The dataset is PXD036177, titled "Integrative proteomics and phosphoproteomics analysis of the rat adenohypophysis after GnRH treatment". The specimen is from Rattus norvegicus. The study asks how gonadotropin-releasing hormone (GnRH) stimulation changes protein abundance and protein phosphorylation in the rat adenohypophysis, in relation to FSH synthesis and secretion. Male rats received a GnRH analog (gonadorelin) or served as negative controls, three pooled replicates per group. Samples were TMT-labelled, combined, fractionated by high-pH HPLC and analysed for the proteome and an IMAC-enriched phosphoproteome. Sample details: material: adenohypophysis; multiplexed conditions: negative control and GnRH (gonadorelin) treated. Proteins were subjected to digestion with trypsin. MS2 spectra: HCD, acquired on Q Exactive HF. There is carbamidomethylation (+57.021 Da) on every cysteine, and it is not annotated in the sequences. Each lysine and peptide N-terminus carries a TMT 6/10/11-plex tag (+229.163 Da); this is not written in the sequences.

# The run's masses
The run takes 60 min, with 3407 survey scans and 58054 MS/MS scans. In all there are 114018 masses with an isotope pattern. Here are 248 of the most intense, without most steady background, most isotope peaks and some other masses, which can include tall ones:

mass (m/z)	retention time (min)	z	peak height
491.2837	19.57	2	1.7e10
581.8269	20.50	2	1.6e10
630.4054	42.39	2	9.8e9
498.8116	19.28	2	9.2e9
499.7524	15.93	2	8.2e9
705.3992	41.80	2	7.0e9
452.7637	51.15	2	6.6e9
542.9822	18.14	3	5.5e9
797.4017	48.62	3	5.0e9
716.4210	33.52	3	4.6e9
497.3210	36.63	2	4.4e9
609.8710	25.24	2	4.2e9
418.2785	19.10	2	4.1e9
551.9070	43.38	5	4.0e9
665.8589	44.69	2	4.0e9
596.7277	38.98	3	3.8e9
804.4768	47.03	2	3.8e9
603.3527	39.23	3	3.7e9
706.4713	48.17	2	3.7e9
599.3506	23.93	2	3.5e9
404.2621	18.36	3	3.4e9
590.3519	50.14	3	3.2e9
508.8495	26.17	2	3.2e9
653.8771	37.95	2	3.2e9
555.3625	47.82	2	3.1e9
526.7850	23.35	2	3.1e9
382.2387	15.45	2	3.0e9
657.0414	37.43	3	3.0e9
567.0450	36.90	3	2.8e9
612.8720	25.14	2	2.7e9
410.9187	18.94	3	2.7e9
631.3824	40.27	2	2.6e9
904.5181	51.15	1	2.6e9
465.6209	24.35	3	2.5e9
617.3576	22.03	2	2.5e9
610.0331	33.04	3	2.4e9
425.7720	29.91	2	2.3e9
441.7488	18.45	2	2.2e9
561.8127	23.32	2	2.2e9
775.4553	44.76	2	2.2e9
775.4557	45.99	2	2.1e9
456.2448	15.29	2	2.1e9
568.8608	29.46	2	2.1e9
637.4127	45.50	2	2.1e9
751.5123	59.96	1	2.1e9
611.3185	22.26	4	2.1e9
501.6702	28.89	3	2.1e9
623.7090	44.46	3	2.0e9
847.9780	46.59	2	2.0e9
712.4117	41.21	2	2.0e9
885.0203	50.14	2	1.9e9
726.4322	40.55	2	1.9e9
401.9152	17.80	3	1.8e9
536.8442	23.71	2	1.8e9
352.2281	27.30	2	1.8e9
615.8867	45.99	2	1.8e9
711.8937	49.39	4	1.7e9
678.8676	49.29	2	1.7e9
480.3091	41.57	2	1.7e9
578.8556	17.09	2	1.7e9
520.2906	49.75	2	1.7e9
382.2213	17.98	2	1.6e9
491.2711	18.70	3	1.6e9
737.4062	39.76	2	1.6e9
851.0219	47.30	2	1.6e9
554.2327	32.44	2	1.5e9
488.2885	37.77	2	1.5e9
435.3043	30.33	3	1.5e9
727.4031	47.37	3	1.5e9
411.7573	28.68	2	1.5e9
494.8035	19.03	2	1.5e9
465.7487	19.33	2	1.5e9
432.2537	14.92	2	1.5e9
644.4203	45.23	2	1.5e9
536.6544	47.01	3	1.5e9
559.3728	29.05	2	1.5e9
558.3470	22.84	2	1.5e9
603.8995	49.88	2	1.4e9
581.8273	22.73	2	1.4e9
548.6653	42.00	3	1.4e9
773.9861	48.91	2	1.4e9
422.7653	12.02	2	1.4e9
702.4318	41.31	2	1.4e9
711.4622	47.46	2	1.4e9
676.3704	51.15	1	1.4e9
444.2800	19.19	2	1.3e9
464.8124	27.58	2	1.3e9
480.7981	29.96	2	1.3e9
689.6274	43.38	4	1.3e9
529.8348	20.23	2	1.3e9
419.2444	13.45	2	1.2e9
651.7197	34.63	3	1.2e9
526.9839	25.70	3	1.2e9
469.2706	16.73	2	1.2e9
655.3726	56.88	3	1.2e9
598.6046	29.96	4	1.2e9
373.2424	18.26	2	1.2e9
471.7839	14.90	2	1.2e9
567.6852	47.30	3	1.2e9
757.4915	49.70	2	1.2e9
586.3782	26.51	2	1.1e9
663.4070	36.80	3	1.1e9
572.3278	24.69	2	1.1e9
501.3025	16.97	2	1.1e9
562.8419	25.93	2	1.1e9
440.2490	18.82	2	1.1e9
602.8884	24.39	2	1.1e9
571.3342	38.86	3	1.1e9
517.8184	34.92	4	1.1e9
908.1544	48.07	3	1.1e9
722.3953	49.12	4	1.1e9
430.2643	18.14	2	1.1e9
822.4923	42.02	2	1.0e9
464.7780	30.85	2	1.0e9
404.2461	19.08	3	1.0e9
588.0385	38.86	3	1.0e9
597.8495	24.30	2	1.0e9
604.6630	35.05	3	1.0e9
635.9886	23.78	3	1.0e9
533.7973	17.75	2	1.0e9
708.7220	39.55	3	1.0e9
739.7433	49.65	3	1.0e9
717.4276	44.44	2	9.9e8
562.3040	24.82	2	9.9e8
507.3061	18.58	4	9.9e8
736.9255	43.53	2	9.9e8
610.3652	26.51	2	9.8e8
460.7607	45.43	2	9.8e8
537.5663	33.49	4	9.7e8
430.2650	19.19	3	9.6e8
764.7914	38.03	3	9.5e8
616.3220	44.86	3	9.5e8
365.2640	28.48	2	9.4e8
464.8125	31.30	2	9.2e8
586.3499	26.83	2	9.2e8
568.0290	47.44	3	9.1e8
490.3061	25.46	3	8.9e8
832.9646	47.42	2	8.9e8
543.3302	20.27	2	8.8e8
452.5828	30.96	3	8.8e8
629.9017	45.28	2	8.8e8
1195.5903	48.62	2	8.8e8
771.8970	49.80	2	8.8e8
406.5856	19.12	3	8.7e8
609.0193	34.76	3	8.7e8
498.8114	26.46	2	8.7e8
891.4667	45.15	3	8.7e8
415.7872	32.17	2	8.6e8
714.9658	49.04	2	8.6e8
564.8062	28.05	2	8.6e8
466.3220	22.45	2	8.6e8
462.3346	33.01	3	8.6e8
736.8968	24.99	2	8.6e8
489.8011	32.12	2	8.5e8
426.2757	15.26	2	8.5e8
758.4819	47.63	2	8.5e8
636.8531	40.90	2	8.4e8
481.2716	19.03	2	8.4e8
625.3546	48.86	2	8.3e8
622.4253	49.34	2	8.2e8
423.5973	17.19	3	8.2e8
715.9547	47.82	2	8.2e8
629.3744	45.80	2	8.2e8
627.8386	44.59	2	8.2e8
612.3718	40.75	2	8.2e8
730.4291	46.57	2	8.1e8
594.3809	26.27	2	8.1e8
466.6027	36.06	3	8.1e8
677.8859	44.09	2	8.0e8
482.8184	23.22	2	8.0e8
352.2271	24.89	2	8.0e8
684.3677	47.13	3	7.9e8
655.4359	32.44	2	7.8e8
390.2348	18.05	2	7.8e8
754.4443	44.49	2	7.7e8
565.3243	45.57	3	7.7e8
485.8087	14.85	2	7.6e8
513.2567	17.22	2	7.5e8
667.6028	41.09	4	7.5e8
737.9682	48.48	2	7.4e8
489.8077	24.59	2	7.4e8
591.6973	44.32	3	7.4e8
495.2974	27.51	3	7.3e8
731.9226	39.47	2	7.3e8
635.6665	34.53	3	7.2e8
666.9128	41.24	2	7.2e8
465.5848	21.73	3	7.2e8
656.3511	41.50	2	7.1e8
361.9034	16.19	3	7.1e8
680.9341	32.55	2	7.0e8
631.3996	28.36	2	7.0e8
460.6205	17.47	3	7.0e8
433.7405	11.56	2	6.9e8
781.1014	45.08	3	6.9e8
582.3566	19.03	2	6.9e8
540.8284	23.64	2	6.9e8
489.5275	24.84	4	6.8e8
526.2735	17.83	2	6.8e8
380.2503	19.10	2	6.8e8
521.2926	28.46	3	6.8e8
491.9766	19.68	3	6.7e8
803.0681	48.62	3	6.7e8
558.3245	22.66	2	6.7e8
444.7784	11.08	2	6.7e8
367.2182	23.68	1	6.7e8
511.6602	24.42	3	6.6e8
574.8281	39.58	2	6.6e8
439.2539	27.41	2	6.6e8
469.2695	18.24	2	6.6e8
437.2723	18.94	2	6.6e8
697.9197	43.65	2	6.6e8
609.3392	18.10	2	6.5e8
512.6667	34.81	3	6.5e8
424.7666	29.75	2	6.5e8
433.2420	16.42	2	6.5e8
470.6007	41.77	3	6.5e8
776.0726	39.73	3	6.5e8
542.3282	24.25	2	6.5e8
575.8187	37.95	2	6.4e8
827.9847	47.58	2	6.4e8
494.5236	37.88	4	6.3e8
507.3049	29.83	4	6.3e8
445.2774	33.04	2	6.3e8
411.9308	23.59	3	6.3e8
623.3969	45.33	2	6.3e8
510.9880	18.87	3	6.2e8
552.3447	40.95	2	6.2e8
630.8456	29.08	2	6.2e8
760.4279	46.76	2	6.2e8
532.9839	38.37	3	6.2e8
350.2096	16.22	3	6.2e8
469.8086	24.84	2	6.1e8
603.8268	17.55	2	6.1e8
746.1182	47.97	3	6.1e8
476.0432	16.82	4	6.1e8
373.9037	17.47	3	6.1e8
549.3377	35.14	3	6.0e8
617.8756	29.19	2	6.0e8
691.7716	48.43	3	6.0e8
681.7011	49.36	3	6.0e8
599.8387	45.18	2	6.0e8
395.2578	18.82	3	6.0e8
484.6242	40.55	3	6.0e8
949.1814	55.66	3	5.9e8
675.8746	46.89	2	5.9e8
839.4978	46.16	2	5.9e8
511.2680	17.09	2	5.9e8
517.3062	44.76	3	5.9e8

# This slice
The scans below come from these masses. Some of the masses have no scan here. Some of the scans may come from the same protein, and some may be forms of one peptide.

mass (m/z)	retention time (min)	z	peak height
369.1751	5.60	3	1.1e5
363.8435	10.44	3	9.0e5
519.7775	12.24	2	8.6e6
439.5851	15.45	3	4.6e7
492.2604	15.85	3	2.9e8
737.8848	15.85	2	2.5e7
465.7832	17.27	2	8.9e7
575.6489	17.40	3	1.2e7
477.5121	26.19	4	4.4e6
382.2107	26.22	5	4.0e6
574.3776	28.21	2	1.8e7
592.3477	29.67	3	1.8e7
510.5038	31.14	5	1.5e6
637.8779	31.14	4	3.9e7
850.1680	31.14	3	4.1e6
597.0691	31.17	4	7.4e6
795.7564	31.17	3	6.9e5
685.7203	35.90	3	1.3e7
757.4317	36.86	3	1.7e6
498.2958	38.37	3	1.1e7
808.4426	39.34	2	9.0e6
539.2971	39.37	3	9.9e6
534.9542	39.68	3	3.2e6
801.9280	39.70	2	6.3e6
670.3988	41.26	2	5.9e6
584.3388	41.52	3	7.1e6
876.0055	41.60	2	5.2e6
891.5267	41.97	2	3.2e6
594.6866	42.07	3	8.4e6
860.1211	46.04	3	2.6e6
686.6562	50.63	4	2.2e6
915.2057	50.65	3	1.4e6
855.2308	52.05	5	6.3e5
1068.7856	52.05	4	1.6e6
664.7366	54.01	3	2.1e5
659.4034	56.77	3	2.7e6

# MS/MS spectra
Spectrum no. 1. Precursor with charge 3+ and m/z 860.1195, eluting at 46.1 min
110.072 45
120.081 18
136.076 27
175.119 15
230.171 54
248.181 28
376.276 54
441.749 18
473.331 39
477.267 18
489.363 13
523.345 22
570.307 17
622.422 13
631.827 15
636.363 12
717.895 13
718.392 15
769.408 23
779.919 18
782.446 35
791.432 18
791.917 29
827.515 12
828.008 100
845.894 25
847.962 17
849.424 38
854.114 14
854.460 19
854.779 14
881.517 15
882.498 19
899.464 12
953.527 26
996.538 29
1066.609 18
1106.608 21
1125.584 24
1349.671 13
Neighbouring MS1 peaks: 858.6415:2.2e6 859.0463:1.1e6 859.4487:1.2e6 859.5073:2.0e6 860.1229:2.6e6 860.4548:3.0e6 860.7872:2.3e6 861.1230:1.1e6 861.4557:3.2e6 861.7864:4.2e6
Assignments: 230.171 (tag ion); 376.276 (y1); 110.072 (H immonium); 849.424 (b15 2+); 782.446 (y4); 791.917 (b14 2+); 996.538 (y6); 136.076 (Y immonium); 953.527 (b9); 1125.584 (y7); 769.408 (b7); 523.345 (y2); 882.498 (b8); 1066.609 (b10); 120.081 (F immonium); 570.307 (b4); 718.392 (b13-H2O 2+); 631.827 (y8 2+); 881.517 (y5); 854.114 (prec-H2O 3+); 1349.671 (y9); 622.422 (y3)
Suggested sequence: AGPDAAGIALYSHEDVCVFK
Confidence: 0.99
From: Histone-arginine methyltransferase CARM1 (Carm1, Q4AE70)

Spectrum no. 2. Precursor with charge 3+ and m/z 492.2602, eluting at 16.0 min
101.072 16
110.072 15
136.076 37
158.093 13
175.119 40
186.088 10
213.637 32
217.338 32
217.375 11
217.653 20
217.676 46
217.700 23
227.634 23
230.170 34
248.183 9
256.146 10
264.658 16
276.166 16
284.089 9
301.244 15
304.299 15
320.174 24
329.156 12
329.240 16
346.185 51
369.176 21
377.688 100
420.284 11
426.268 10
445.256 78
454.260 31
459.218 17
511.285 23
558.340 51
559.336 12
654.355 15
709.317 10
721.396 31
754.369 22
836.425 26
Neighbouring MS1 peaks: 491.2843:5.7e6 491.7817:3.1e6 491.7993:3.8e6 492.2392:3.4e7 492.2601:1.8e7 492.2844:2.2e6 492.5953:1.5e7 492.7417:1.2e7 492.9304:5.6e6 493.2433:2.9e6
Assignments: 377.688 (b5 2+); 445.256 (y4); 346.185 (y3); 558.340 (y5); 175.119 (y1); 136.076 (Y immonium); 230.170 (tag ion); 721.396 (y6); 454.260 (b2); 836.425 (y7); 320.174 (b4 2+); 227.634 (b2 2+); 511.285 (b3); 754.369 (b5); 369.176 (b5-NH3 2+); 459.218 (b6 2+); 101.072 (Q immonium); 110.072 (H immonium); 158.093 (y1-NH3); 329.156 (y3-NH3); 256.146 (b3 2+); 186.088 (int(GQ)); 426.268 (a2)
Suggested sequence: SHGQDYLVGNR
Confidence: 0.99
From: Glutathione S-transferase alpha-3 (Gsta3, P04904) (or a close relative)

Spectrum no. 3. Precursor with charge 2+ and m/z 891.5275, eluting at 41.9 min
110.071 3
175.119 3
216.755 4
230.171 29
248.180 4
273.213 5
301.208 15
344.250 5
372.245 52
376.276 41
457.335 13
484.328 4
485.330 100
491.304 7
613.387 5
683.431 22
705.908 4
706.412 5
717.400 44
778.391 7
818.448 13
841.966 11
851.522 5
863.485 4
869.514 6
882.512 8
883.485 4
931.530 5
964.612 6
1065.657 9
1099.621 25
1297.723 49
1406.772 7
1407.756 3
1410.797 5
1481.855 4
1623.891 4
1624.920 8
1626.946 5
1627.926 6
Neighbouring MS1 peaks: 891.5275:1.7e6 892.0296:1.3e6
Assignments: 485.330 (b3); 372.245 (b2); 1297.723 (y10); 717.400 (y4); 376.276 (y1); 230.171 (tag ion); 1099.621 (y8); 683.431 (b5); 301.208 (b1); 818.448 (y5); 457.335 (a3); 1065.657 (b9); 1406.772 (b12); 491.304 (y2); 964.612 (b8); 931.530 (y6); 706.412 (y11 2+ isotope); 851.522 (b7); 1410.797 (y11); 344.250 (a2); 273.213 (a1); 1481.855 (y12); 705.908 (y11 2+)
Suggested sequence: AALPTPALTPEDK
Confidence: 0.99
From: Tyrosine-protein phosphatase non-receptor type 23 (Ptpn23, O88902)

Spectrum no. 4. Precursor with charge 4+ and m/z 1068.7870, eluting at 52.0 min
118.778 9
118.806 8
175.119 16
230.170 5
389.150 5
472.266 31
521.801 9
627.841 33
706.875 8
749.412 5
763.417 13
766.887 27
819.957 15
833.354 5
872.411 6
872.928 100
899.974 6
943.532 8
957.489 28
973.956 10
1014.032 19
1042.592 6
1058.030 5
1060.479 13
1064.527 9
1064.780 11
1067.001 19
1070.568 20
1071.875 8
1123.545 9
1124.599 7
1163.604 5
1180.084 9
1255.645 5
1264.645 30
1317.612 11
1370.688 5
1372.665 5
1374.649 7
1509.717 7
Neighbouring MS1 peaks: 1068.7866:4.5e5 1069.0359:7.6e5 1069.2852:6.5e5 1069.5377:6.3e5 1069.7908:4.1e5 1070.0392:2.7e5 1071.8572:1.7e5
Assignments: 872.928 (y13 2+); 627.841 (b9 2+); 472.266 (b6 2+); 1264.645 (b20 2+); 957.489 (b15 2+); 766.887 (y11 2+); 1070.568 (b17 2+); 1014.032 (b16 2+); 1067.001 (y16 2+); 175.119 (y1); 819.957 (b13 2+); 763.417 (b12 2+); 1060.479 (y9); 1064.780 (prec-NH3 4+ isotope); 1317.612 (y20 2+); 973.956 (y15 2+); 1180.084 (y18 2+); 521.801 (b7 2+); 1123.545 (y17 2+); 1064.527 (prec-NH3 4+); 943.532 (b6); 706.875 (b11 2+); 1509.717 (y24 2+); 1042.592 (b7); 899.974 (b14 2+); 230.170 (tag ion); 833.354 (y7); 1163.604 (b18 2+); 1370.688 (b22 2+); 389.150 (int(LCD)); 1255.645 (b20-H2O 2+)
Suggested sequence: IMRPTDVPDTGLLCDLLWSDPDKDVQGWGENDR
Confidence: 0.99
From: Serine/threonine-protein phosphatase PP1-beta catalytic subunit (Ppp1cb, P62142)

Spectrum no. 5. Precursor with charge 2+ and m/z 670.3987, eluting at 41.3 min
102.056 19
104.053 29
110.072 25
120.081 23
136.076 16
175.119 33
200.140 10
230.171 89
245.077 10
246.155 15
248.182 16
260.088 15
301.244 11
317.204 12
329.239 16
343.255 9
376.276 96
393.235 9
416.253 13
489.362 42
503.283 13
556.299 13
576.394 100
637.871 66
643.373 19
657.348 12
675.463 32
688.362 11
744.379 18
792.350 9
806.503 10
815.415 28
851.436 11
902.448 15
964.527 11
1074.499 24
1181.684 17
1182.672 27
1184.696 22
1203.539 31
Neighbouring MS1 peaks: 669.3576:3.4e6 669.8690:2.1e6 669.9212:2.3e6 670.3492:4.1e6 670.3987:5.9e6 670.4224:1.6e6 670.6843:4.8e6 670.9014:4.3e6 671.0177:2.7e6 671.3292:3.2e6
Assignments: 376.276 (y1); 230.171 (tag ion); 489.362 (y2); 102.056 (E immonium); 136.076 (Y immonium); 317.204 (b1); 964.527 (b6); 851.436 (b5)
Suggested sequence: SIEEYLK
Confidence: 0.75
Competing matches: SLEEYIK, 0.20
Mass alone cannot separate the I and L versions.
From: RAS protein activator like 2 (Rasal2, A0A8I6ABU3)
Probable second peptide in the scan: YYTSASGDEMVSLK, charge 3, m/z 670.35; its peaks: 556.299 (b2); 576.394 (y3); 657.348 (b3); 675.463 (y4); 744.379 (b4); 806.503 (y5); 815.415 (b5); 902.448 (b6); 1074.499 (b8); 1203.539 (b9)

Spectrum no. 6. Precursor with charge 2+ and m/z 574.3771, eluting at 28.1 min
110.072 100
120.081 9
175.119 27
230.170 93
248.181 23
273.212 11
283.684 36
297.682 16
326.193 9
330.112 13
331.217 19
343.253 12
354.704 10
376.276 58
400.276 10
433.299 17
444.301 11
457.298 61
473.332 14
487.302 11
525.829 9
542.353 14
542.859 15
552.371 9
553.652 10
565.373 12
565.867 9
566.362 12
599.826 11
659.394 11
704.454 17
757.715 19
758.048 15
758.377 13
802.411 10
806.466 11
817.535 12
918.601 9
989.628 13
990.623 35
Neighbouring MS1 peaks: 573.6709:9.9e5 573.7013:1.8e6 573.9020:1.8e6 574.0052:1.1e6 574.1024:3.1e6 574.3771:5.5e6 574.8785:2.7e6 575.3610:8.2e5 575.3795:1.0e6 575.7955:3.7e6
Assignments: 230.170 (tag ion); 376.276 (y1); 331.217 (b1); 704.454 (y5); 473.332 (a3); 817.535 (y6); 565.373 (prec-H2O 2+); 659.394 (b5); 444.301 (b2); 565.867 (prec-NH3 2+)
Suggested sequence: TLGSALK
Confidence: 0.55

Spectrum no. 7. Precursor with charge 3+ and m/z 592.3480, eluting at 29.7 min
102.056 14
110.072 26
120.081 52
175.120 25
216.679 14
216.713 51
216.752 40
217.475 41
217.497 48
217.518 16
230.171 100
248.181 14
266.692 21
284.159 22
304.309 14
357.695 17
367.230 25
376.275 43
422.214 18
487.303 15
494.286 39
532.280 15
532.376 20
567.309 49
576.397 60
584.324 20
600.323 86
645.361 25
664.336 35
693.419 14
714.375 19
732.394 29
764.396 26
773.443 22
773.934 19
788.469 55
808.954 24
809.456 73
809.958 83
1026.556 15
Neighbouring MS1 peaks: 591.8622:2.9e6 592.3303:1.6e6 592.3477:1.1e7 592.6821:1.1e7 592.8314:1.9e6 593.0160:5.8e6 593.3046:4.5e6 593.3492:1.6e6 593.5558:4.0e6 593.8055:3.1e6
Assignments: 230.171 (tag ion); 600.323 (b9 2+); 576.397 (y3); 788.469 (y5); 376.275 (y1); 494.286 (b7 2+); 732.394 (b5); 645.361 (b4); 714.375 (b5-H2O); 532.280 (b3); 693.419 (y11 2+)
Suggested sequence: CAALSVRPDTVK
Confidence: 0.99
From: Tyrosine-protein phosphatase non-receptor type 23 (Ptpn23, O88902)

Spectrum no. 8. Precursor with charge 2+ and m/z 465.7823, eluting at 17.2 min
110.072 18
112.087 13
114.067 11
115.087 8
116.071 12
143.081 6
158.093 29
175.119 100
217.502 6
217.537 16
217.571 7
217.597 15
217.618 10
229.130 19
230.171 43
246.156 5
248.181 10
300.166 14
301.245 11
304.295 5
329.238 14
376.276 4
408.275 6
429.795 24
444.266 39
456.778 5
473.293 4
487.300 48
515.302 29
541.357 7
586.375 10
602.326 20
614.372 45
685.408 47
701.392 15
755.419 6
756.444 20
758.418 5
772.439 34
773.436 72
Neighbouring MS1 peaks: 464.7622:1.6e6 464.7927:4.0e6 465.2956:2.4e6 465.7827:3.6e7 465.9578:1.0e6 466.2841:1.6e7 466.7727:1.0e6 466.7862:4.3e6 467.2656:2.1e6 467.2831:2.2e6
Assignments: 175.119 (y1); 487.300 (y5); 685.408 (b5); 614.372 (b4); 230.171 (tag ion); 444.266 (b2); 515.302 (b3); 158.093 (y1-NH3); 756.444 (b6); 602.326 (y6); 229.130 (y2-NH3); 329.238 (b1); 300.166 (y3-NH3); 112.087 (R-NH3 immonium); 301.245 (a1); 586.375 (a4); 115.087 (int(AA-CO)); 143.081 (int(AA)); 456.778 (prec-H2O 2+); 246.156 (y2)
Suggested sequence: VDAVAAR
Confidence: 0.99
From: Charged multivesicular body protein 1B2 (Chmp1b2, G3V6A6)

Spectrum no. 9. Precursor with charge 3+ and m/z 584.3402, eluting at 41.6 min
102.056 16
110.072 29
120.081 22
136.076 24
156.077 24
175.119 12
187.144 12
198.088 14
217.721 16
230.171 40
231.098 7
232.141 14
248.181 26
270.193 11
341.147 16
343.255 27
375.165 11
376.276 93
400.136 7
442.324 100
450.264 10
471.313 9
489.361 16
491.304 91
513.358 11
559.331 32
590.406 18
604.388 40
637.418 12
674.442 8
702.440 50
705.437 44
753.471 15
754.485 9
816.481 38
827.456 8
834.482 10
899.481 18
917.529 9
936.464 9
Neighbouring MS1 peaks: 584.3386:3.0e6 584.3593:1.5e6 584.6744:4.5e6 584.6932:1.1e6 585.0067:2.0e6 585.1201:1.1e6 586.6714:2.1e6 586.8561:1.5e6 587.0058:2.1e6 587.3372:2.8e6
Assignments: 442.324 (b2); 376.276 (y1); 491.304 (y2); 702.440 (b4); 705.437 (y4); 604.388 (y3); 230.171 (tag ion); 816.481 (b5); 343.255 (b1); 136.076 (Y immonium); 102.056 (E immonium); 375.165 (int(PYN)); 834.482 (y5); 917.529 (b6); 674.442 (a4); 231.098 (int(TE))
Suggested sequence: IVPYNTETLDK
Confidence: 0.99
From: Phosphoinositide-3-kinase adaptor protein 1 (Pik3ap1, F1M784)

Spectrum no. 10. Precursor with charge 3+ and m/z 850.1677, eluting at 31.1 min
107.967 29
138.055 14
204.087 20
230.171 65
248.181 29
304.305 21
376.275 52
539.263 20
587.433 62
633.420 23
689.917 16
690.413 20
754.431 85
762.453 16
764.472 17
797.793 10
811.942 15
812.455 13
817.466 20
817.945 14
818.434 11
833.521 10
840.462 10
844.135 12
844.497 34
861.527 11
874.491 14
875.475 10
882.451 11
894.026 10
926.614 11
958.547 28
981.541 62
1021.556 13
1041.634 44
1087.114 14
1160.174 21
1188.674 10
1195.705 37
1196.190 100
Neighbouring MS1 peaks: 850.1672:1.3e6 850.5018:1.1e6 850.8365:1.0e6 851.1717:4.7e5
Assignments: 754.431 (y9 2+); 230.171 (tag ion); 587.433 (b1); 981.541 (y13 2+); 376.275 (y1); 1041.634 (b5); 844.497 (b8 2+); 958.547 (b10 2+); 633.420 (y4); 690.413 (y8 2+ isotope); 764.472 (b7 2+); 689.917 (y8 2+); 762.453 (y5); 811.942 (y10 2+); 1087.114 (b13 2+); 1021.556 (y7); 926.614 (b4); 861.527 (y6); 894.026 (b9 2+)
Suggested sequence: KPLEDEKCVESAVK
Confidence: 0.99
From: Glutathione S-transferase alpha-3 (Gsta3, P04904)

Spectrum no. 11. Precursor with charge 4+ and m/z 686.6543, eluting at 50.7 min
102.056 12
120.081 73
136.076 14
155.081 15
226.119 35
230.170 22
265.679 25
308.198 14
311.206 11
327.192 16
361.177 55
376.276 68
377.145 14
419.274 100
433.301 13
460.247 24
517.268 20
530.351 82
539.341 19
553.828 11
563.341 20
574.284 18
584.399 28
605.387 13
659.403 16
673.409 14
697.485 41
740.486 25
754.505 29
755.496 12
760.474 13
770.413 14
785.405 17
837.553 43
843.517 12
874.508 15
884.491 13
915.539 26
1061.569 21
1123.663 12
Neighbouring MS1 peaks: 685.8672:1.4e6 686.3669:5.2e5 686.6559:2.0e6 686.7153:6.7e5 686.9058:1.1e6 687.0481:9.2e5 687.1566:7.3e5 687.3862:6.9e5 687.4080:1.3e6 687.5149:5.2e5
Assignments: 419.274 (y6 2+); 530.351 (y3); 376.276 (y1); 697.485 (b4); 226.119 (int(PGA)); 754.505 (b5); 584.399 (b3); 265.679 (y3 2+); 740.486 (y5); 230.170 (tag ion); 155.081 (int(GP)); 308.198 (int(LPP)); 433.301 (y2); 1123.663 (b9)
Suggested sequence: QILLGPNTGLSGGMPGALPPLPGK
Confidence: 0.90
From: Mitochondrial import receptor subunit TOM22 homolog (Tomm22, Q75Q41)

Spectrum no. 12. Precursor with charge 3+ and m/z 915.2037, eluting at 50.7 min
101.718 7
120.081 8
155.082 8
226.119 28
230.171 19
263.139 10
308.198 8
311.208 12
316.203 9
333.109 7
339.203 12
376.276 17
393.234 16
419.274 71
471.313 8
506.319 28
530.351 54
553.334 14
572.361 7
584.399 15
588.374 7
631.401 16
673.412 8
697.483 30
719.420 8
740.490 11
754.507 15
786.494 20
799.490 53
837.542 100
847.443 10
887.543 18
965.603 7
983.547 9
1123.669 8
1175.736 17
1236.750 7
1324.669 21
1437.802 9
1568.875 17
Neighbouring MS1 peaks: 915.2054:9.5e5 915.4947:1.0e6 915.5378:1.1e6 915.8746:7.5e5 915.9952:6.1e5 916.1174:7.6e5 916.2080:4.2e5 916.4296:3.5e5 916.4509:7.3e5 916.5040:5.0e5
The same neutral mass as scan 11, in a different charge state and at about the same time. The peaks in common include scan 11's b3, b4, b5, b9, y1, y3, y5 and y6 2+.
Assignments: 837.542 (y6); 419.274 (y6 2+); 530.351 (y3); 697.483 (b4); 226.119 (int(PGA)); 230.171 (tag ion); 1175.736 (y10); 1568.875 (b14); 376.276 (y1); 754.507 (b5); 584.399 (b3); 339.203 (int(PGAL)); 740.490 (y5); 1123.669 (b9); 155.082 (int(GP)); 471.313 (b2); 308.198 (int(LPP)); 588.374 (y10 2+); 1236.750 (b10); 965.603 (b7)
Suggested sequence: QILLGPNTGLSGGMPGALPPLPGK
Confidence: 0.99
From: Mitochondrial import receptor subunit TOM22 homolog (Tomm22, Q75Q41)

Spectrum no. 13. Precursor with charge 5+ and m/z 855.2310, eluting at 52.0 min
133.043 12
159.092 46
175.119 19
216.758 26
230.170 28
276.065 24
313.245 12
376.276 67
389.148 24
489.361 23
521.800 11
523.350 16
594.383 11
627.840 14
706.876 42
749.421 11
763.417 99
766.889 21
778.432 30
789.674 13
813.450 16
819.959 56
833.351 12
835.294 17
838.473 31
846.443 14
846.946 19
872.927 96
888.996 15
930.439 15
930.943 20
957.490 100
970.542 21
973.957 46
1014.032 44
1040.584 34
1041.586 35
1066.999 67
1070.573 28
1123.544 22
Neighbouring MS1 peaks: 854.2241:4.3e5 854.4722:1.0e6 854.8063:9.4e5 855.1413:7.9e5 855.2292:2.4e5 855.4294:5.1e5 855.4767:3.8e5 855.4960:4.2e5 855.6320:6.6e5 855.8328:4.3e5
The same neutral mass as scan 4, at another charge and at about the same time. Recurring here: scan 4's b17 2+, y1, y7, y11 2+, y13 2+, y15 2+, y16 2+ and y17 2+.
Assignments: 957.490 (b15 2+); 763.417 (b12 2+); 872.927 (y13 2+); 1066.999 (y16 2+); 819.959 (b13 2+); 973.957 (y15 2+); 159.092 (W immonium); 1014.032 (b16 2+); 706.876 (b11 2+); 1070.573 (b17 2+); 230.170 (tag ion); 276.065 (int(CD)); 389.148 (int(LCD)); 1123.544 (y17 2+); 766.889 (y11 2+); 930.943 (y14 2+ isotope); 175.119 (y1); 930.439 (y14 2+); 627.840 (b9 2+); 833.351 (y7); 133.043 (C(cam) immonium); 521.800 (b7 2+)
Suggested sequence: IMRPTDVPDTGLLCDLLWSDPDKDVQGWGENDR
Confidence: 0.90
From: Serine/threonine-protein phosphatase PP1-beta catalytic subunit (Ppp1cb, P62142)

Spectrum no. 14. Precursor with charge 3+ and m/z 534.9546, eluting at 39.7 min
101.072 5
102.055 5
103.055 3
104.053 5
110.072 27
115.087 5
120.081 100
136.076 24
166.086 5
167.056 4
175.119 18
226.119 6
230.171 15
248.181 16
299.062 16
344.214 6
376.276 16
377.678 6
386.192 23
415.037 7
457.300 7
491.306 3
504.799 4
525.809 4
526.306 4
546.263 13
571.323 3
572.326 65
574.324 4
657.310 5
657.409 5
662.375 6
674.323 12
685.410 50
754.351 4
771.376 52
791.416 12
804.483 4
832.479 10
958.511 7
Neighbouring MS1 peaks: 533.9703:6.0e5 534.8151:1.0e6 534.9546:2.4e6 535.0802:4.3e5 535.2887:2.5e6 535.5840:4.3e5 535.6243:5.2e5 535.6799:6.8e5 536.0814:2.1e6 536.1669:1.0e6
Assignments: 120.081 (F immonium); 572.326 (b3); 771.376 (y6); 685.410 (b4); 386.192 (y6 2+); 175.119 (y1); 230.171 (tag ion); 546.263 (y4); 674.323 (y5); 832.479 (b5); 457.300 (b2); 226.119 (int(PQ)); 344.214 (b1); 377.678 (y6-NH3 2+); 102.055 (E immonium); 101.072 (Q immonium); 804.483 (a5); 754.351 (y6-NH3)
Suggested sequence: NIDLFPQNQER
Confidence: 0.99
From: Solute carrier family 12 member 7 (Slc12a7, Q5RK27)

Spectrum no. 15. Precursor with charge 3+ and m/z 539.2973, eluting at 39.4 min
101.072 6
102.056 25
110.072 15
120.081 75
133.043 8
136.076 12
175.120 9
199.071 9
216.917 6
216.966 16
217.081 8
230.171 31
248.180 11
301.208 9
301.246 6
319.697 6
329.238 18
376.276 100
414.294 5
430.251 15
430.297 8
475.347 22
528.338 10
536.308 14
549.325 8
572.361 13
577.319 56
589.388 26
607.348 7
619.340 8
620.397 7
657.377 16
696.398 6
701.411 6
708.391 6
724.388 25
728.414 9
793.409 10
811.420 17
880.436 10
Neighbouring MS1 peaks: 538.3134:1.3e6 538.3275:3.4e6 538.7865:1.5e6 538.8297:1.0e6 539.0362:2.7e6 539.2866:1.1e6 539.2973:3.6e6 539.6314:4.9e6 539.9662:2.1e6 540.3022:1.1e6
Assignments: 376.276 (y1); 120.081 (F immonium); 577.319 (b3); 230.171 (tag ion); 589.388 (y3); 724.388 (b4); 102.056 (E immonium); 475.347 (y2); 811.420 (b5); 430.251 (b2); 572.361 (y3-NH3); 880.436 (b6-H2O); 793.409 (b5-H2O); 301.208 (b1); 199.071 (int(SE-H2O)); 549.325 (a3); 217.081 (int(SE)); 701.411 (y4-NH3); 696.398 (a4)
Suggested sequence: AEFFSSENVK
Confidence: 0.99
From: C1GALT1-specific chaperone 1 (C1galt1c1, Q499P3)
Probable second peptide in the scan: ALNEACESVIQTACK, charge 4, m/z 538.78; its peaks: 414.294 (b2); 528.338 (b3); 536.308 (y2); 607.348 (y3); 657.377 (b4); 708.391 (y4); 728.414 (b5)

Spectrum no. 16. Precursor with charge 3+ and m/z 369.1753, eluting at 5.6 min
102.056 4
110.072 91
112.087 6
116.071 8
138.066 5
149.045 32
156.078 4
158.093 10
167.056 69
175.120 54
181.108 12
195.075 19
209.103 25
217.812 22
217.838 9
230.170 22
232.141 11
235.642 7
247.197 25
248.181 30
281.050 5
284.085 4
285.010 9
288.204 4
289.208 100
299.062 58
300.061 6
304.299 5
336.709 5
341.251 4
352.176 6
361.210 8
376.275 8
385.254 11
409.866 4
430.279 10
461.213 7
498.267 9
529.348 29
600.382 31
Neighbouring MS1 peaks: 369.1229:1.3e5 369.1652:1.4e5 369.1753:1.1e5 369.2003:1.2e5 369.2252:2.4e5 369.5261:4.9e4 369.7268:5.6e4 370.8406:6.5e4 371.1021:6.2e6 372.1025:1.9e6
Assignments: 110.072 (H immonium); 175.120 (y1); 230.170 (tag ion); 232.141 (y2); 158.093 (y1-NH3); 498.267 (b2); 361.210 (b1); 461.213 (y4); 112.087 (R-NH3 immonium)
Suggested sequence: MHM[Oxidation]NDGR
Confidence: 0.98
From: UDP-glucuronic acid decarboxylase 1 (Uxs1, A0A8I6GJ72)

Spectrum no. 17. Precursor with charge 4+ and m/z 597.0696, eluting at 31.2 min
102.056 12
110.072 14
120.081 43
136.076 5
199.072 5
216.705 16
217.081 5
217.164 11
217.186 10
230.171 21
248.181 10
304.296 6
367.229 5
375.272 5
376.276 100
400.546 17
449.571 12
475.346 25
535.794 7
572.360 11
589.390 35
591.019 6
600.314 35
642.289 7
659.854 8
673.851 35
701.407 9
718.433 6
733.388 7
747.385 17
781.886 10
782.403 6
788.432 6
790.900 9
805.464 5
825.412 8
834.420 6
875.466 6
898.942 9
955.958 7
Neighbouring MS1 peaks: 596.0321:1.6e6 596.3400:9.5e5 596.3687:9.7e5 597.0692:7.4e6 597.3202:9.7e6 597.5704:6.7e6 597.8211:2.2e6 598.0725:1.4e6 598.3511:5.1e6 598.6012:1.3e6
Against scan 15, this peptide measures about 769.38 Da heavier. The peaks in common include that scan's y1, y2 and y3.
Assignments: 376.276 (y1); 120.081 (F immonium); 673.851 (b7 2+); 589.390 (y3); 600.314 (b6 2+); 475.346 (y2); 230.171 (tag ion); 400.546 (b6 3+); 747.385 (b8 2+); 110.072 (H immonium); 102.056 (E immonium); 449.571 (b7 3+); 572.360 (y3-NH3); 781.886 (b9-H2O 2+); 898.942 (b11 2+); 790.900 (b9 2+); 701.407 (y4-NH3); 825.412 (b10-H2O 2+); 955.958 (b12 2+); 642.289 (b3); 535.794 (b5 2+); 834.420 (b10 2+); 875.466 (y6-NH3); 718.433 (y4); 788.432 (y5-NH3); 367.229 (b1); 805.464 (y5); 199.072 (int(SE-H2O)); 217.081 (int(SE))
Suggested sequence: HCDKAEFFSSENVK
Confidence: 0.99
From: C1GALT1-specific chaperone 1 (C1galt1c1, Q499P3)

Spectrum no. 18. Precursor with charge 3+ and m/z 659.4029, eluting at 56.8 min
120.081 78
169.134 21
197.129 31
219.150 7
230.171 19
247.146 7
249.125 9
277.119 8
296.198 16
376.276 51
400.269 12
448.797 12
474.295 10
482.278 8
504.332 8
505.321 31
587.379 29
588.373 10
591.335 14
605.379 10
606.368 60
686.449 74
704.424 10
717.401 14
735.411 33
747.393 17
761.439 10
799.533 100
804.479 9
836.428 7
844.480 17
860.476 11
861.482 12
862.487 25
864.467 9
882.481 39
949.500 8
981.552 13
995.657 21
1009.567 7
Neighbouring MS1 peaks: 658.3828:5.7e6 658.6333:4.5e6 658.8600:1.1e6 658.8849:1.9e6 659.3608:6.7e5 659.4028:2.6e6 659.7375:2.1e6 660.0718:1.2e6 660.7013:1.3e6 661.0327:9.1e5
Assignments: 799.533 (b5); 120.081 (F immonium); 686.449 (b4); 606.368 (y3); 376.276 (y1); 882.481 (y5); 735.411 (y4); 505.321 (y2); 197.129 (int(PV)); 587.379 (b3); 995.657 (b7); 169.134 (int(PV-CO)); 230.171 (tag ion); 296.198 (int(PVV)); 717.401 (y4-H2O); 981.552 (y6); 474.295 (b2); 864.467 (y5-H2O); 249.125 (int(FE-CO)); 277.119 (int(FE)); 482.278 (y6-H2O 2+); 219.150 (int(VF-CO)); 247.146 (int(VF))
Suggested sequence: MILVLPVVFETEK
Confidence: 0.99
From: Mitochondrial import receptor subunit TOM22 homolog (Tomm22, Q75Q41)

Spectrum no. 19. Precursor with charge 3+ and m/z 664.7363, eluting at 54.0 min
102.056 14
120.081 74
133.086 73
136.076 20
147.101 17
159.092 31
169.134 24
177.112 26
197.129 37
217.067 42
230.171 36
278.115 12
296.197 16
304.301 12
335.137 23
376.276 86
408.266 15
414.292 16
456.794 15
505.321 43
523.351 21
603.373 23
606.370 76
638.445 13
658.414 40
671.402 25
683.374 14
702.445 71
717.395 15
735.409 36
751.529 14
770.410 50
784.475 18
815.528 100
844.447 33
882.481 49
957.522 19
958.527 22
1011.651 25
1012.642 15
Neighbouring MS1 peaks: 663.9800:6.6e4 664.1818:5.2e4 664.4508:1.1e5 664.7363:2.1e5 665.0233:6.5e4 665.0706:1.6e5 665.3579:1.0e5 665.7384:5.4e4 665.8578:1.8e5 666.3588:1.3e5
Compared with scan 18, this peptide measures about 16.00 Da heavier. Shared peaks include scan 18's y1, y2, y3, y4 and y5. Shifted by that mass: that scan's b3 to 603.373, b4 to 702.445, b5 to 815.528, b7 to 1011.651.
Assignments: 815.528 (b5); 376.276 (y1); 606.370 (y3); 120.081 (F immonium); 702.445 (b4); 882.481 (y5); 505.321 (y2); 197.129 (int(PV)); 735.409 (y4); 230.171 (tag ion); 1011.651 (b7); 169.134 (int(PV-CO)); 603.373 (b3); 296.197 (int(PVV)); 717.395 (y4-H2O); 102.056 (E immonium); 751.529 (b5-CH4SO); 638.445 (b4-CH4SO)
Suggested sequence: M[Oxidation]ILVLPVVFETEK
Confidence: 0.99
From: Mitochondrial import receptor subunit TOM22 homolog (Tomm22, Q75Q41)

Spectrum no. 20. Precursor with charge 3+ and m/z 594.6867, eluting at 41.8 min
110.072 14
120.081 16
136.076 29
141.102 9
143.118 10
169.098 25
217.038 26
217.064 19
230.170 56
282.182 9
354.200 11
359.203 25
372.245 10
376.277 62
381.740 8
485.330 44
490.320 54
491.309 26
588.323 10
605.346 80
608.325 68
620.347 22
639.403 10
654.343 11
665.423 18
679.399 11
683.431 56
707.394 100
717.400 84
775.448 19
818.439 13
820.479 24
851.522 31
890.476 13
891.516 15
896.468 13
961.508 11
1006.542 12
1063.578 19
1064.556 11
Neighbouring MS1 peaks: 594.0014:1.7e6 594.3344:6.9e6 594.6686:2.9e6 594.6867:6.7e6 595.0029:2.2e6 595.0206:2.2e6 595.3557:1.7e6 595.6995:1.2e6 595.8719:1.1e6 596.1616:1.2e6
The same neutral mass as scan 3, at another charge and at about the same time. The peaks in common include scan 3's b2, b3, b5, b7, y1, y2 and y4.
Assignments: 717.400 (y4); 376.277 (y1); 230.170 (tag ion); 683.431 (b5); 485.330 (b3); 851.522 (b7); 491.309 (y2); 359.203 (y4 2+); 620.347 (y3); 665.423 (b5-H2O); 372.245 (b2); 282.182 (int(ALP))
Suggested sequence: AALPTPALTPEDK
Confidence: 0.99
From: Tyrosine-protein phosphatase non-receptor type 23 (Ptpn23, O88902)

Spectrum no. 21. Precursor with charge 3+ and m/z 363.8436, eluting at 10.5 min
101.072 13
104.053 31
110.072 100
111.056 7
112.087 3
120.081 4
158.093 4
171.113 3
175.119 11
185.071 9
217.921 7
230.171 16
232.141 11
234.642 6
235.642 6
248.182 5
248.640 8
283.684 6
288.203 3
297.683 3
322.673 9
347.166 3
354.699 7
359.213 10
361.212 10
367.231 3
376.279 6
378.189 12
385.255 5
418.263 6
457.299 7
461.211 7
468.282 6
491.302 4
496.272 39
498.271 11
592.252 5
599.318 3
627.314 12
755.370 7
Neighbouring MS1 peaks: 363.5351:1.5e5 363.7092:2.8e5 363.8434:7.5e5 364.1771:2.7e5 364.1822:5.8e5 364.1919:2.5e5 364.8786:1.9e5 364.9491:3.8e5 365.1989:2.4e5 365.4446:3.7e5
Against scan 16, the neutral mass is about 16.00 Da lighter. The peaks in common include scan 16's b1, b2, y1, y2 and y4.
Assignments: 110.072 (H immonium); 104.053 (M immonium); 230.171 (tag ion); 175.119 (y1); 232.141 (y2); 498.271 (b2); 361.212 (b1); 461.211 (y4); 592.252 (y5); 158.093 (y1-NH3); 347.166 (y3); 112.087 (R-NH3 immonium)
Suggested sequence: MHMNDGR
Confidence: 0.99
From: UDP-glucuronic acid decarboxylase 1 (Uxs1, A0A8I6GJ72)

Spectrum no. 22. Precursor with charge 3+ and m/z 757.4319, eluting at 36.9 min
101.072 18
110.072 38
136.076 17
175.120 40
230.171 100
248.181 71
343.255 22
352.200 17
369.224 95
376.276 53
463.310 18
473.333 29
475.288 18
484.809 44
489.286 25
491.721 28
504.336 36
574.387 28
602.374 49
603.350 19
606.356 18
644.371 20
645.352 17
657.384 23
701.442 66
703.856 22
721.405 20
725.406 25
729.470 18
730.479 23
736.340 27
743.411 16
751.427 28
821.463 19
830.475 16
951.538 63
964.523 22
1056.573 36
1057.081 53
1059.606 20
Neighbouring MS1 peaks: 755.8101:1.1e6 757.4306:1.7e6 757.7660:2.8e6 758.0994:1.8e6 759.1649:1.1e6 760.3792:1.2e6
Assignments: 230.171 (tag ion); 369.224 (y3); 951.538 (b13 2+); 484.809 (y6 2+); 175.120 (y1); 751.427 (prec-H2O 3+); 964.523 (y15 2+); 343.255 (b1); 1059.606 (b8); 821.463 (y12 2+); 101.072 (Q immonium); 606.356 (y8 2+); 352.200 (y3-NH3); 830.475 (b11 2+)
Suggested sequence: LNATTSLEQDKIEPPR
Confidence: 0.90
From: Wolframin ER transmembrane glycoprotein (Wfs1, E9PT53)

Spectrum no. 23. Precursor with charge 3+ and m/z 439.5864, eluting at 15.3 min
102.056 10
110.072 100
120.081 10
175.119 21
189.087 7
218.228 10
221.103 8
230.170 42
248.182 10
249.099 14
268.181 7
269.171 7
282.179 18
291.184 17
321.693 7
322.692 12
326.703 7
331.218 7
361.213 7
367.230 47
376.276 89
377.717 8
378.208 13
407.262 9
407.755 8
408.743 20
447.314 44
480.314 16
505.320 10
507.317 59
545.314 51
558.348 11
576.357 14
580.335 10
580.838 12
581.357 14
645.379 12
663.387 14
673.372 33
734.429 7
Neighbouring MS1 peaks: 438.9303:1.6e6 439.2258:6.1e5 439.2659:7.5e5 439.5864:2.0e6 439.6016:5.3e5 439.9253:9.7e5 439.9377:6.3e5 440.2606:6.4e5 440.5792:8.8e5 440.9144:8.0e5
Assignments: 110.072 (H immonium); 376.276 (y1); 507.317 (y2); 545.314 (b3); 230.170 (tag ion); 673.372 (b4); 378.208 (y4-NH3 2+); 322.692 (y3 2+); 645.379 (a4); 331.218 (b1)
Suggested sequence: TVDQHMK
Confidence: 0.99
From: Glutamine-rich 1 (Qrich1, A0A8I6AW46)
Probable second peptide in the scan: HLTASEAK, charge 3, m/z 438.93; its peaks: 447.314 (y2); 480.314 (b2); 576.357 (y3); 581.357 (b3); 663.387 (y4); 734.429 (y5)

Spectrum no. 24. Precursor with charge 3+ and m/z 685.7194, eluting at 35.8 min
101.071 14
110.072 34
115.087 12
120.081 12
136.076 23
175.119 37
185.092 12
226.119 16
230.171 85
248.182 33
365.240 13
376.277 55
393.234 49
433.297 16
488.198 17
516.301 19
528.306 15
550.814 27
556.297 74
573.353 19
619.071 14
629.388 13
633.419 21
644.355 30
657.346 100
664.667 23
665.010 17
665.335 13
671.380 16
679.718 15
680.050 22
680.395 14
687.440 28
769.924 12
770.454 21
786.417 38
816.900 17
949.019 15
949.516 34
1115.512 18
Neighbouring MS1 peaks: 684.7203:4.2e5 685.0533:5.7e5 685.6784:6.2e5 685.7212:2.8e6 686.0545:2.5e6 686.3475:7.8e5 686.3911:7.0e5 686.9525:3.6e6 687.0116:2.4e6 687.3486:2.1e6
Assignments: 230.171 (tag ion); 175.119 (y1); 550.814 (y9 2+); 680.050 (prec-NH3 3+); 573.353 (b3); 679.718 (prec-H2O 3+); 101.071 (Q immonium); 769.924 (b12 2+)
Suggested sequence: TELLPGDRENLAIQTR
Confidence: 0.90
From: Insulin-like growth factor binding protein 7 (Igfbp7, F1M9B2)

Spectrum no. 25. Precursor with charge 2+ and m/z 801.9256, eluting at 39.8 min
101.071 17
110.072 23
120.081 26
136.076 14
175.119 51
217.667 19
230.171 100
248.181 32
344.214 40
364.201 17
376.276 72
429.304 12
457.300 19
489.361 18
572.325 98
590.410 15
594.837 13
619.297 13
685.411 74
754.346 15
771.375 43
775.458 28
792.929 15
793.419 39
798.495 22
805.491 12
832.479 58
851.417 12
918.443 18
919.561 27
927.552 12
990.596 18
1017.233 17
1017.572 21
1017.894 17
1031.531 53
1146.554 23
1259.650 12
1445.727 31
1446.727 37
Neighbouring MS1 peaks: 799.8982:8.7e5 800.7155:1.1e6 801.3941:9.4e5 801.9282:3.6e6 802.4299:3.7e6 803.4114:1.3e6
Same neutral mass as scan 14, in a different charge state and at about the same time. Recurring here: scan 14's b1, b2, b3, b4, b5, y1 and y6.
Assignments: 230.171 (tag ion); 572.325 (b3); 685.411 (b4); 832.479 (b5); 1031.531 (y8); 175.119 (y1); 771.375 (y6); 344.214 (b1); 793.419 (prec-NH3 2+); 120.081 (F immonium); 1146.554 (y9); 457.300 (b2); 918.443 (y7); 101.071 (Q immonium); 754.346 (y6-NH3); 792.929 (prec-H2O 2+); 429.304 (a2); 1259.650 (y10)
Suggested sequence: NIDLFPQNQER
Confidence: 0.99
From: Solute carrier family 12 member 7 (Slc12a7, Q5RK27)

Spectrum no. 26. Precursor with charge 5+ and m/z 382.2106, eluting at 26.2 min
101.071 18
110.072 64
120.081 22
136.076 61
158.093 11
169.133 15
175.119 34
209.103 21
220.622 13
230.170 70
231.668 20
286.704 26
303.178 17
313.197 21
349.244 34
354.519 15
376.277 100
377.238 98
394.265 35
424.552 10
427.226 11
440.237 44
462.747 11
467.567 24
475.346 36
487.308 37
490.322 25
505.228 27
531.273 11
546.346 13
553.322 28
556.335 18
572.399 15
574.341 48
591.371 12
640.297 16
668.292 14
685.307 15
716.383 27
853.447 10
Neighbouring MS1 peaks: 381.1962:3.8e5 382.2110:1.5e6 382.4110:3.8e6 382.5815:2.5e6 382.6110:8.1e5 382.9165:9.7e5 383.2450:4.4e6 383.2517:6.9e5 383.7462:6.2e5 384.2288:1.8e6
Assignments: 377.238 (b1); 230.170 (tag ion); 110.072 (H immonium); 136.076 (Y immonium); 440.237 (y3); 175.119 (y1); 349.244 (a1); 553.322 (y4); 716.383 (y5); 490.322 (b2); 120.081 (F immonium); 209.103 (int(HA)); 101.071 (Q immonium); 303.178 (y2); 354.519 (y8 3+); 220.622 (y3 2+); 531.273 (y8 2+); 462.747 (y7 2+); 158.093 (y1-NH3); 427.226 (y6 2+); 853.447 (y6)
Suggested sequence: FIQEVHAHYLHQR
Confidence: 0.99
From: Tyrosine-protein phosphatase non-receptor type 23 (Ptpn23, O88902)

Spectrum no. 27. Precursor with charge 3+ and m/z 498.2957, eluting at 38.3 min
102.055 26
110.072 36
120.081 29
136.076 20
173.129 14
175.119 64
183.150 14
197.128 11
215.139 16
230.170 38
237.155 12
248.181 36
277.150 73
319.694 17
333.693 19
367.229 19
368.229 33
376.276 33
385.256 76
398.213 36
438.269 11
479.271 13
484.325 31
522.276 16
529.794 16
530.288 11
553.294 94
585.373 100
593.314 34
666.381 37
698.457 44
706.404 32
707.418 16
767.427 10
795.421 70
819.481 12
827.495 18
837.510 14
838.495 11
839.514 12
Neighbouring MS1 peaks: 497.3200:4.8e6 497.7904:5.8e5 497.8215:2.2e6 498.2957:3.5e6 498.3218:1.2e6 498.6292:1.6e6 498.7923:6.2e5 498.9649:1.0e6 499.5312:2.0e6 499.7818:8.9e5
Assignments: 585.373 (y5); 553.294 (b3); 385.256 (y3); 277.150 (b3 2+); 795.421 (b5); 175.119 (y1); 698.457 (y6); 230.170 (tag ion); 666.381 (b4); 398.213 (b5 2+); 110.072 (H immonium); 368.229 (y3-NH3); 484.325 (y4); 102.055 (E immonium); 367.229 (b1); 333.693 (b4 2+); 827.495 (y7); 215.139 (int(IT)); 438.269 (b2); 197.128 (int(VP)); 767.427 (a5)
Suggested sequence: HADLEITVPIR
Confidence: 0.99
From: Phosphoinositide-3-kinase adaptor protein 1 (Pik3ap1, F1M784)

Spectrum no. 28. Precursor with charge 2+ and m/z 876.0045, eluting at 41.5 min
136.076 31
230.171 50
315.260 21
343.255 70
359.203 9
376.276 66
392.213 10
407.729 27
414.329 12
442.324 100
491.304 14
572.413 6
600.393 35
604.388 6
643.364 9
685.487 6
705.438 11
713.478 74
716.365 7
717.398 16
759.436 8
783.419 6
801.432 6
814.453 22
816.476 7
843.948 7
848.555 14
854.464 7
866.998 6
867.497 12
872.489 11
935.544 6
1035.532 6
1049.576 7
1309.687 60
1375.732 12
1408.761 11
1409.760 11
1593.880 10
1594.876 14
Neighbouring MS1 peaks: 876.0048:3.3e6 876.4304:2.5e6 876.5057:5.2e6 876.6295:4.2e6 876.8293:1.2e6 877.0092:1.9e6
The same neutral mass as scan 9, at another charge and at about the same time. The peaks in common include that scan's b1, b2, b5, y1, y2, y3 and y4.
Assignments: 442.324 (b2); 343.255 (b1); 376.276 (y1); 1309.687 (y9); 230.171 (tag ion); 136.076 (Y immonium); 315.260 (a1); 491.304 (y2); 867.497 (prec-NH3 2+); 1375.732 (b10); 414.329 (a2); 705.438 (y4); 1409.760 (y10 isotope); 1408.761 (y10); 1049.576 (y7); 816.476 (b5); 604.388 (y3); 866.998 (prec-H2O 2+)
Suggested sequence: IVPYNTETLDK
Confidence: 0.99
From: Phosphoinositide-3-kinase adaptor protein 1 (Pik3ap1, F1M784)

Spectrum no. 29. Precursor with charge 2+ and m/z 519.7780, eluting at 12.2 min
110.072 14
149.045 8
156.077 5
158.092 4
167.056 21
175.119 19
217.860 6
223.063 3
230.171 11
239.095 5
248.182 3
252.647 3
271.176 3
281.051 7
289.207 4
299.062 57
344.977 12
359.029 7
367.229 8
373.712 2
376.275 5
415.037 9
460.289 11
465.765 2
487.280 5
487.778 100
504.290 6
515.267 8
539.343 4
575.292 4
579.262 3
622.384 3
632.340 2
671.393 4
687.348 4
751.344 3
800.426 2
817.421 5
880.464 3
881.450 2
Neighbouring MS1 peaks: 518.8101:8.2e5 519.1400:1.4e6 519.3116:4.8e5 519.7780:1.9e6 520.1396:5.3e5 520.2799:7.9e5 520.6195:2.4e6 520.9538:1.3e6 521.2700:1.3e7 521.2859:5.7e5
Assignments: 487.778 (prec-CH4SO 2+); 175.119 (y1); 460.289 (y4); 230.171 (tag ion); 515.267 (b3-CH4SO); 687.348 (b5-CH4SO); 289.207 (a1); 158.092 (y1-NH3); 271.176 (y2-NH3); 579.262 (b3); 751.344 (b5)
Suggested sequence: SM[Oxidation]DATLR
Confidence: 0.50
From: Charged multivesicular body protein 1B2 (Chmp1b2, G3V6A6), if the peptide is right

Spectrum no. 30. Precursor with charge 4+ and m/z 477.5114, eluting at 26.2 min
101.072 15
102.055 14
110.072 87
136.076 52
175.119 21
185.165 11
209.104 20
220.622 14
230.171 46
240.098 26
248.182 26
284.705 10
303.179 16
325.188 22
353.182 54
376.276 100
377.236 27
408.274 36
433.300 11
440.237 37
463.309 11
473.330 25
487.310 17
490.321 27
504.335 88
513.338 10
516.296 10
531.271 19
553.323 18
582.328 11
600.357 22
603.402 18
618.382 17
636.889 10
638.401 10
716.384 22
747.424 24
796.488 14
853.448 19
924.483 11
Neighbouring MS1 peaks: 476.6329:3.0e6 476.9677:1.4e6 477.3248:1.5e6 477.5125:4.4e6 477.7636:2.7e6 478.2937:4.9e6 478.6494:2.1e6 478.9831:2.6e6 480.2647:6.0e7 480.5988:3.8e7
The same neutral mass as scan 26, at another charge and at about the same time. Recurring here: that scan's y1, y2, y3, y3 2+, y4, y5, y6 and y8 2+.
Assignments: 110.072 (H immonium); 136.076 (Y immonium); 230.171 (tag ion); 440.237 (y3); 490.321 (b2); 377.236 (b1); 747.424 (b4); 716.384 (y5); 175.119 (y1); 853.448 (y6); 531.271 (y8 2+); 553.323 (y4); 618.382 (b3); 303.179 (y2); 101.072 (Q immonium); 102.055 (E immonium); 220.622 (y3 2+); 924.483 (y7)
Suggested sequence: FIQEVHAHYLHQR
Confidence: 0.99
From: Tyrosine-protein phosphatase non-receptor type 23 (Ptpn23, O88902)

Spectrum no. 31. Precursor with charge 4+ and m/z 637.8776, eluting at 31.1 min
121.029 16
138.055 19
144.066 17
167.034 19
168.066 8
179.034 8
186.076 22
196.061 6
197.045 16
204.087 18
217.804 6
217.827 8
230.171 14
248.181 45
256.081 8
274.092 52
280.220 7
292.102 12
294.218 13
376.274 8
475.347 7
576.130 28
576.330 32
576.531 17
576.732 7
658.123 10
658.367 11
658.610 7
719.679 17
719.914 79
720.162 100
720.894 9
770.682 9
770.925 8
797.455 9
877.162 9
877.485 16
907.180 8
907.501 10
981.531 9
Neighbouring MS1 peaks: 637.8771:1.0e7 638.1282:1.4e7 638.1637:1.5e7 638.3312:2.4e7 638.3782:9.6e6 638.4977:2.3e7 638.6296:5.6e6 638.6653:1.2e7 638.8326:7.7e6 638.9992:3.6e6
Assignments: 230.171 (tag ion); 294.218 (b1 2+); 981.531 (y13 2+); 376.274 (y1); 475.347 (y2)
Suggested sequence: KPLEDEKCVESAVK
Confidence: 0.60
From: Glutathione S-transferase alpha-3 (Gsta3, P04904), if the peptide is right

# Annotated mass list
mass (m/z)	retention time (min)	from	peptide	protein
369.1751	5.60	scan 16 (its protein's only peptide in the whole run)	MHM[Oxidation]NDGR	Uxs1 (rests on one peptide)
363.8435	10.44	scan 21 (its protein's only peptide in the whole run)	MHMNDGR	Uxs1 (rests on one peptide)
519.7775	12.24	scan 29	SM[Oxidation]DATLR (only a guess)	Chmp1b2, if the peptide is right
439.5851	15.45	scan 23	TVDQHMK	Qrich1
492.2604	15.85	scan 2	SHGQDYLVGNR	Gsta3 (or a close relative)
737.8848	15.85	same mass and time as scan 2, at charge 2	SHGQDYLVGNR	Gsta3 (or a close relative)
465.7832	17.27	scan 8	VDAVAAR	Chmp1b2
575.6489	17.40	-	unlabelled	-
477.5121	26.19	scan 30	FIQEVHAHYLHQR	Ptpn23
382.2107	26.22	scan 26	FIQEVHAHYLHQR	Ptpn23
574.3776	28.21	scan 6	TLGSALK (uncertain)	-
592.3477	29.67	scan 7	CAALSVRPDTVK	Ptpn23
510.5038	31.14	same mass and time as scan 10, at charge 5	KPLEDEKCVESAVK	Gsta3
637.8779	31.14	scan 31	KPLEDEKCVESAVK (uncertain)	Gsta3, if the peptide is right
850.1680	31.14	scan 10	KPLEDEKCVESAVK	Gsta3
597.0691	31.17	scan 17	HCDKAEFFSSENVK	C1galt1c1
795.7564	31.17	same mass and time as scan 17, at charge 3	HCDKAEFFSSENVK	C1galt1c1
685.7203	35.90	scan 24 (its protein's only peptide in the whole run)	TELLPGDRENLAIQTR	Igfbp7 (rests on one peptide)
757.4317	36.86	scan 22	LNATTSLEQDKIEPPR	Wfs1
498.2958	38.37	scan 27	HADLEITVPIR	Pik3ap1
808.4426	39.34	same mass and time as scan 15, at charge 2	AEFFSSENVK	C1galt1c1
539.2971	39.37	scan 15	AEFFSSENVK	C1galt1c1
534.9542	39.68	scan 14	NIDLFPQNQER	Slc12a7
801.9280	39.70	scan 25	NIDLFPQNQER	Slc12a7
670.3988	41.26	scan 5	SIEEYLK (I or L uncertain)	Rasal2
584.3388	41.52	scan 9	IVPYNTETLDK	Pik3ap1
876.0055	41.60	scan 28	IVPYNTETLDK	Pik3ap1
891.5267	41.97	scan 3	AALPTPALTPEDK	Ptpn23
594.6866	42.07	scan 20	AALPTPALTPEDK	Ptpn23
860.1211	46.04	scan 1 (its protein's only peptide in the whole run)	AGPDAAGIALYSHEDVCVFK	Carm1 (rests on one peptide)
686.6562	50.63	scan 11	QILLGPNTGLSGGMPGALPPLPGK	Tomm22
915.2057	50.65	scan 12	QILLGPNTGLSGGMPGALPPLPGK	Tomm22
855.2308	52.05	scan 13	IMRPTDVPDTGLLCDLLWSDPDKDVQGWGENDR	Ppp1cb
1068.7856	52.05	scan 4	IMRPTDVPDTGLLCDLLWSDPDKDVQGWGENDR	Ppp1cb
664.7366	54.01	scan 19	M[Oxidation]ILVLPVVFETEK	Tomm22
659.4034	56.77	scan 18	MILVLPVVFETEK	Tomm22

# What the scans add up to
- Scans 2 and 10: 2 peptides of Glutathione S-transferase alpha-3 (Gsta3, P04904). These scans cover residues 142-152 and 205-218 of its 221 residues. 1 of the peptides could also come from a close relative. Scan 31 may belong here too.
- Scans 3, 7, 20, 26 and 30: 3 peptides of Tyrosine-protein phosphatase non-receptor type 23 (Ptpn23, O88902). These scans cover residues 250-261, 365-377 and 1233-1245 of its 1499 residues.
- Scans 9, 27 and 28: 2 peptides of Phosphoinositide-3-kinase adaptor protein 1 (Pik3ap1, F1M784). These scans cover residues 290-300 and 670-680 of its 812 residues.
- Scans 11, 12, 18 and 19: 2 peptides of Mitochondrial import receptor subunit TOM22 homolog (Tomm22, Q75Q41). These scans cover residues 93-105 and 118-141 of its 142 residues.
- Scans 15 and 17: 2 peptides of C1GALT1-specific chaperone 1 (C1galt1c1, Q499P3). These scans cover residues 91-104 of its 316 residues.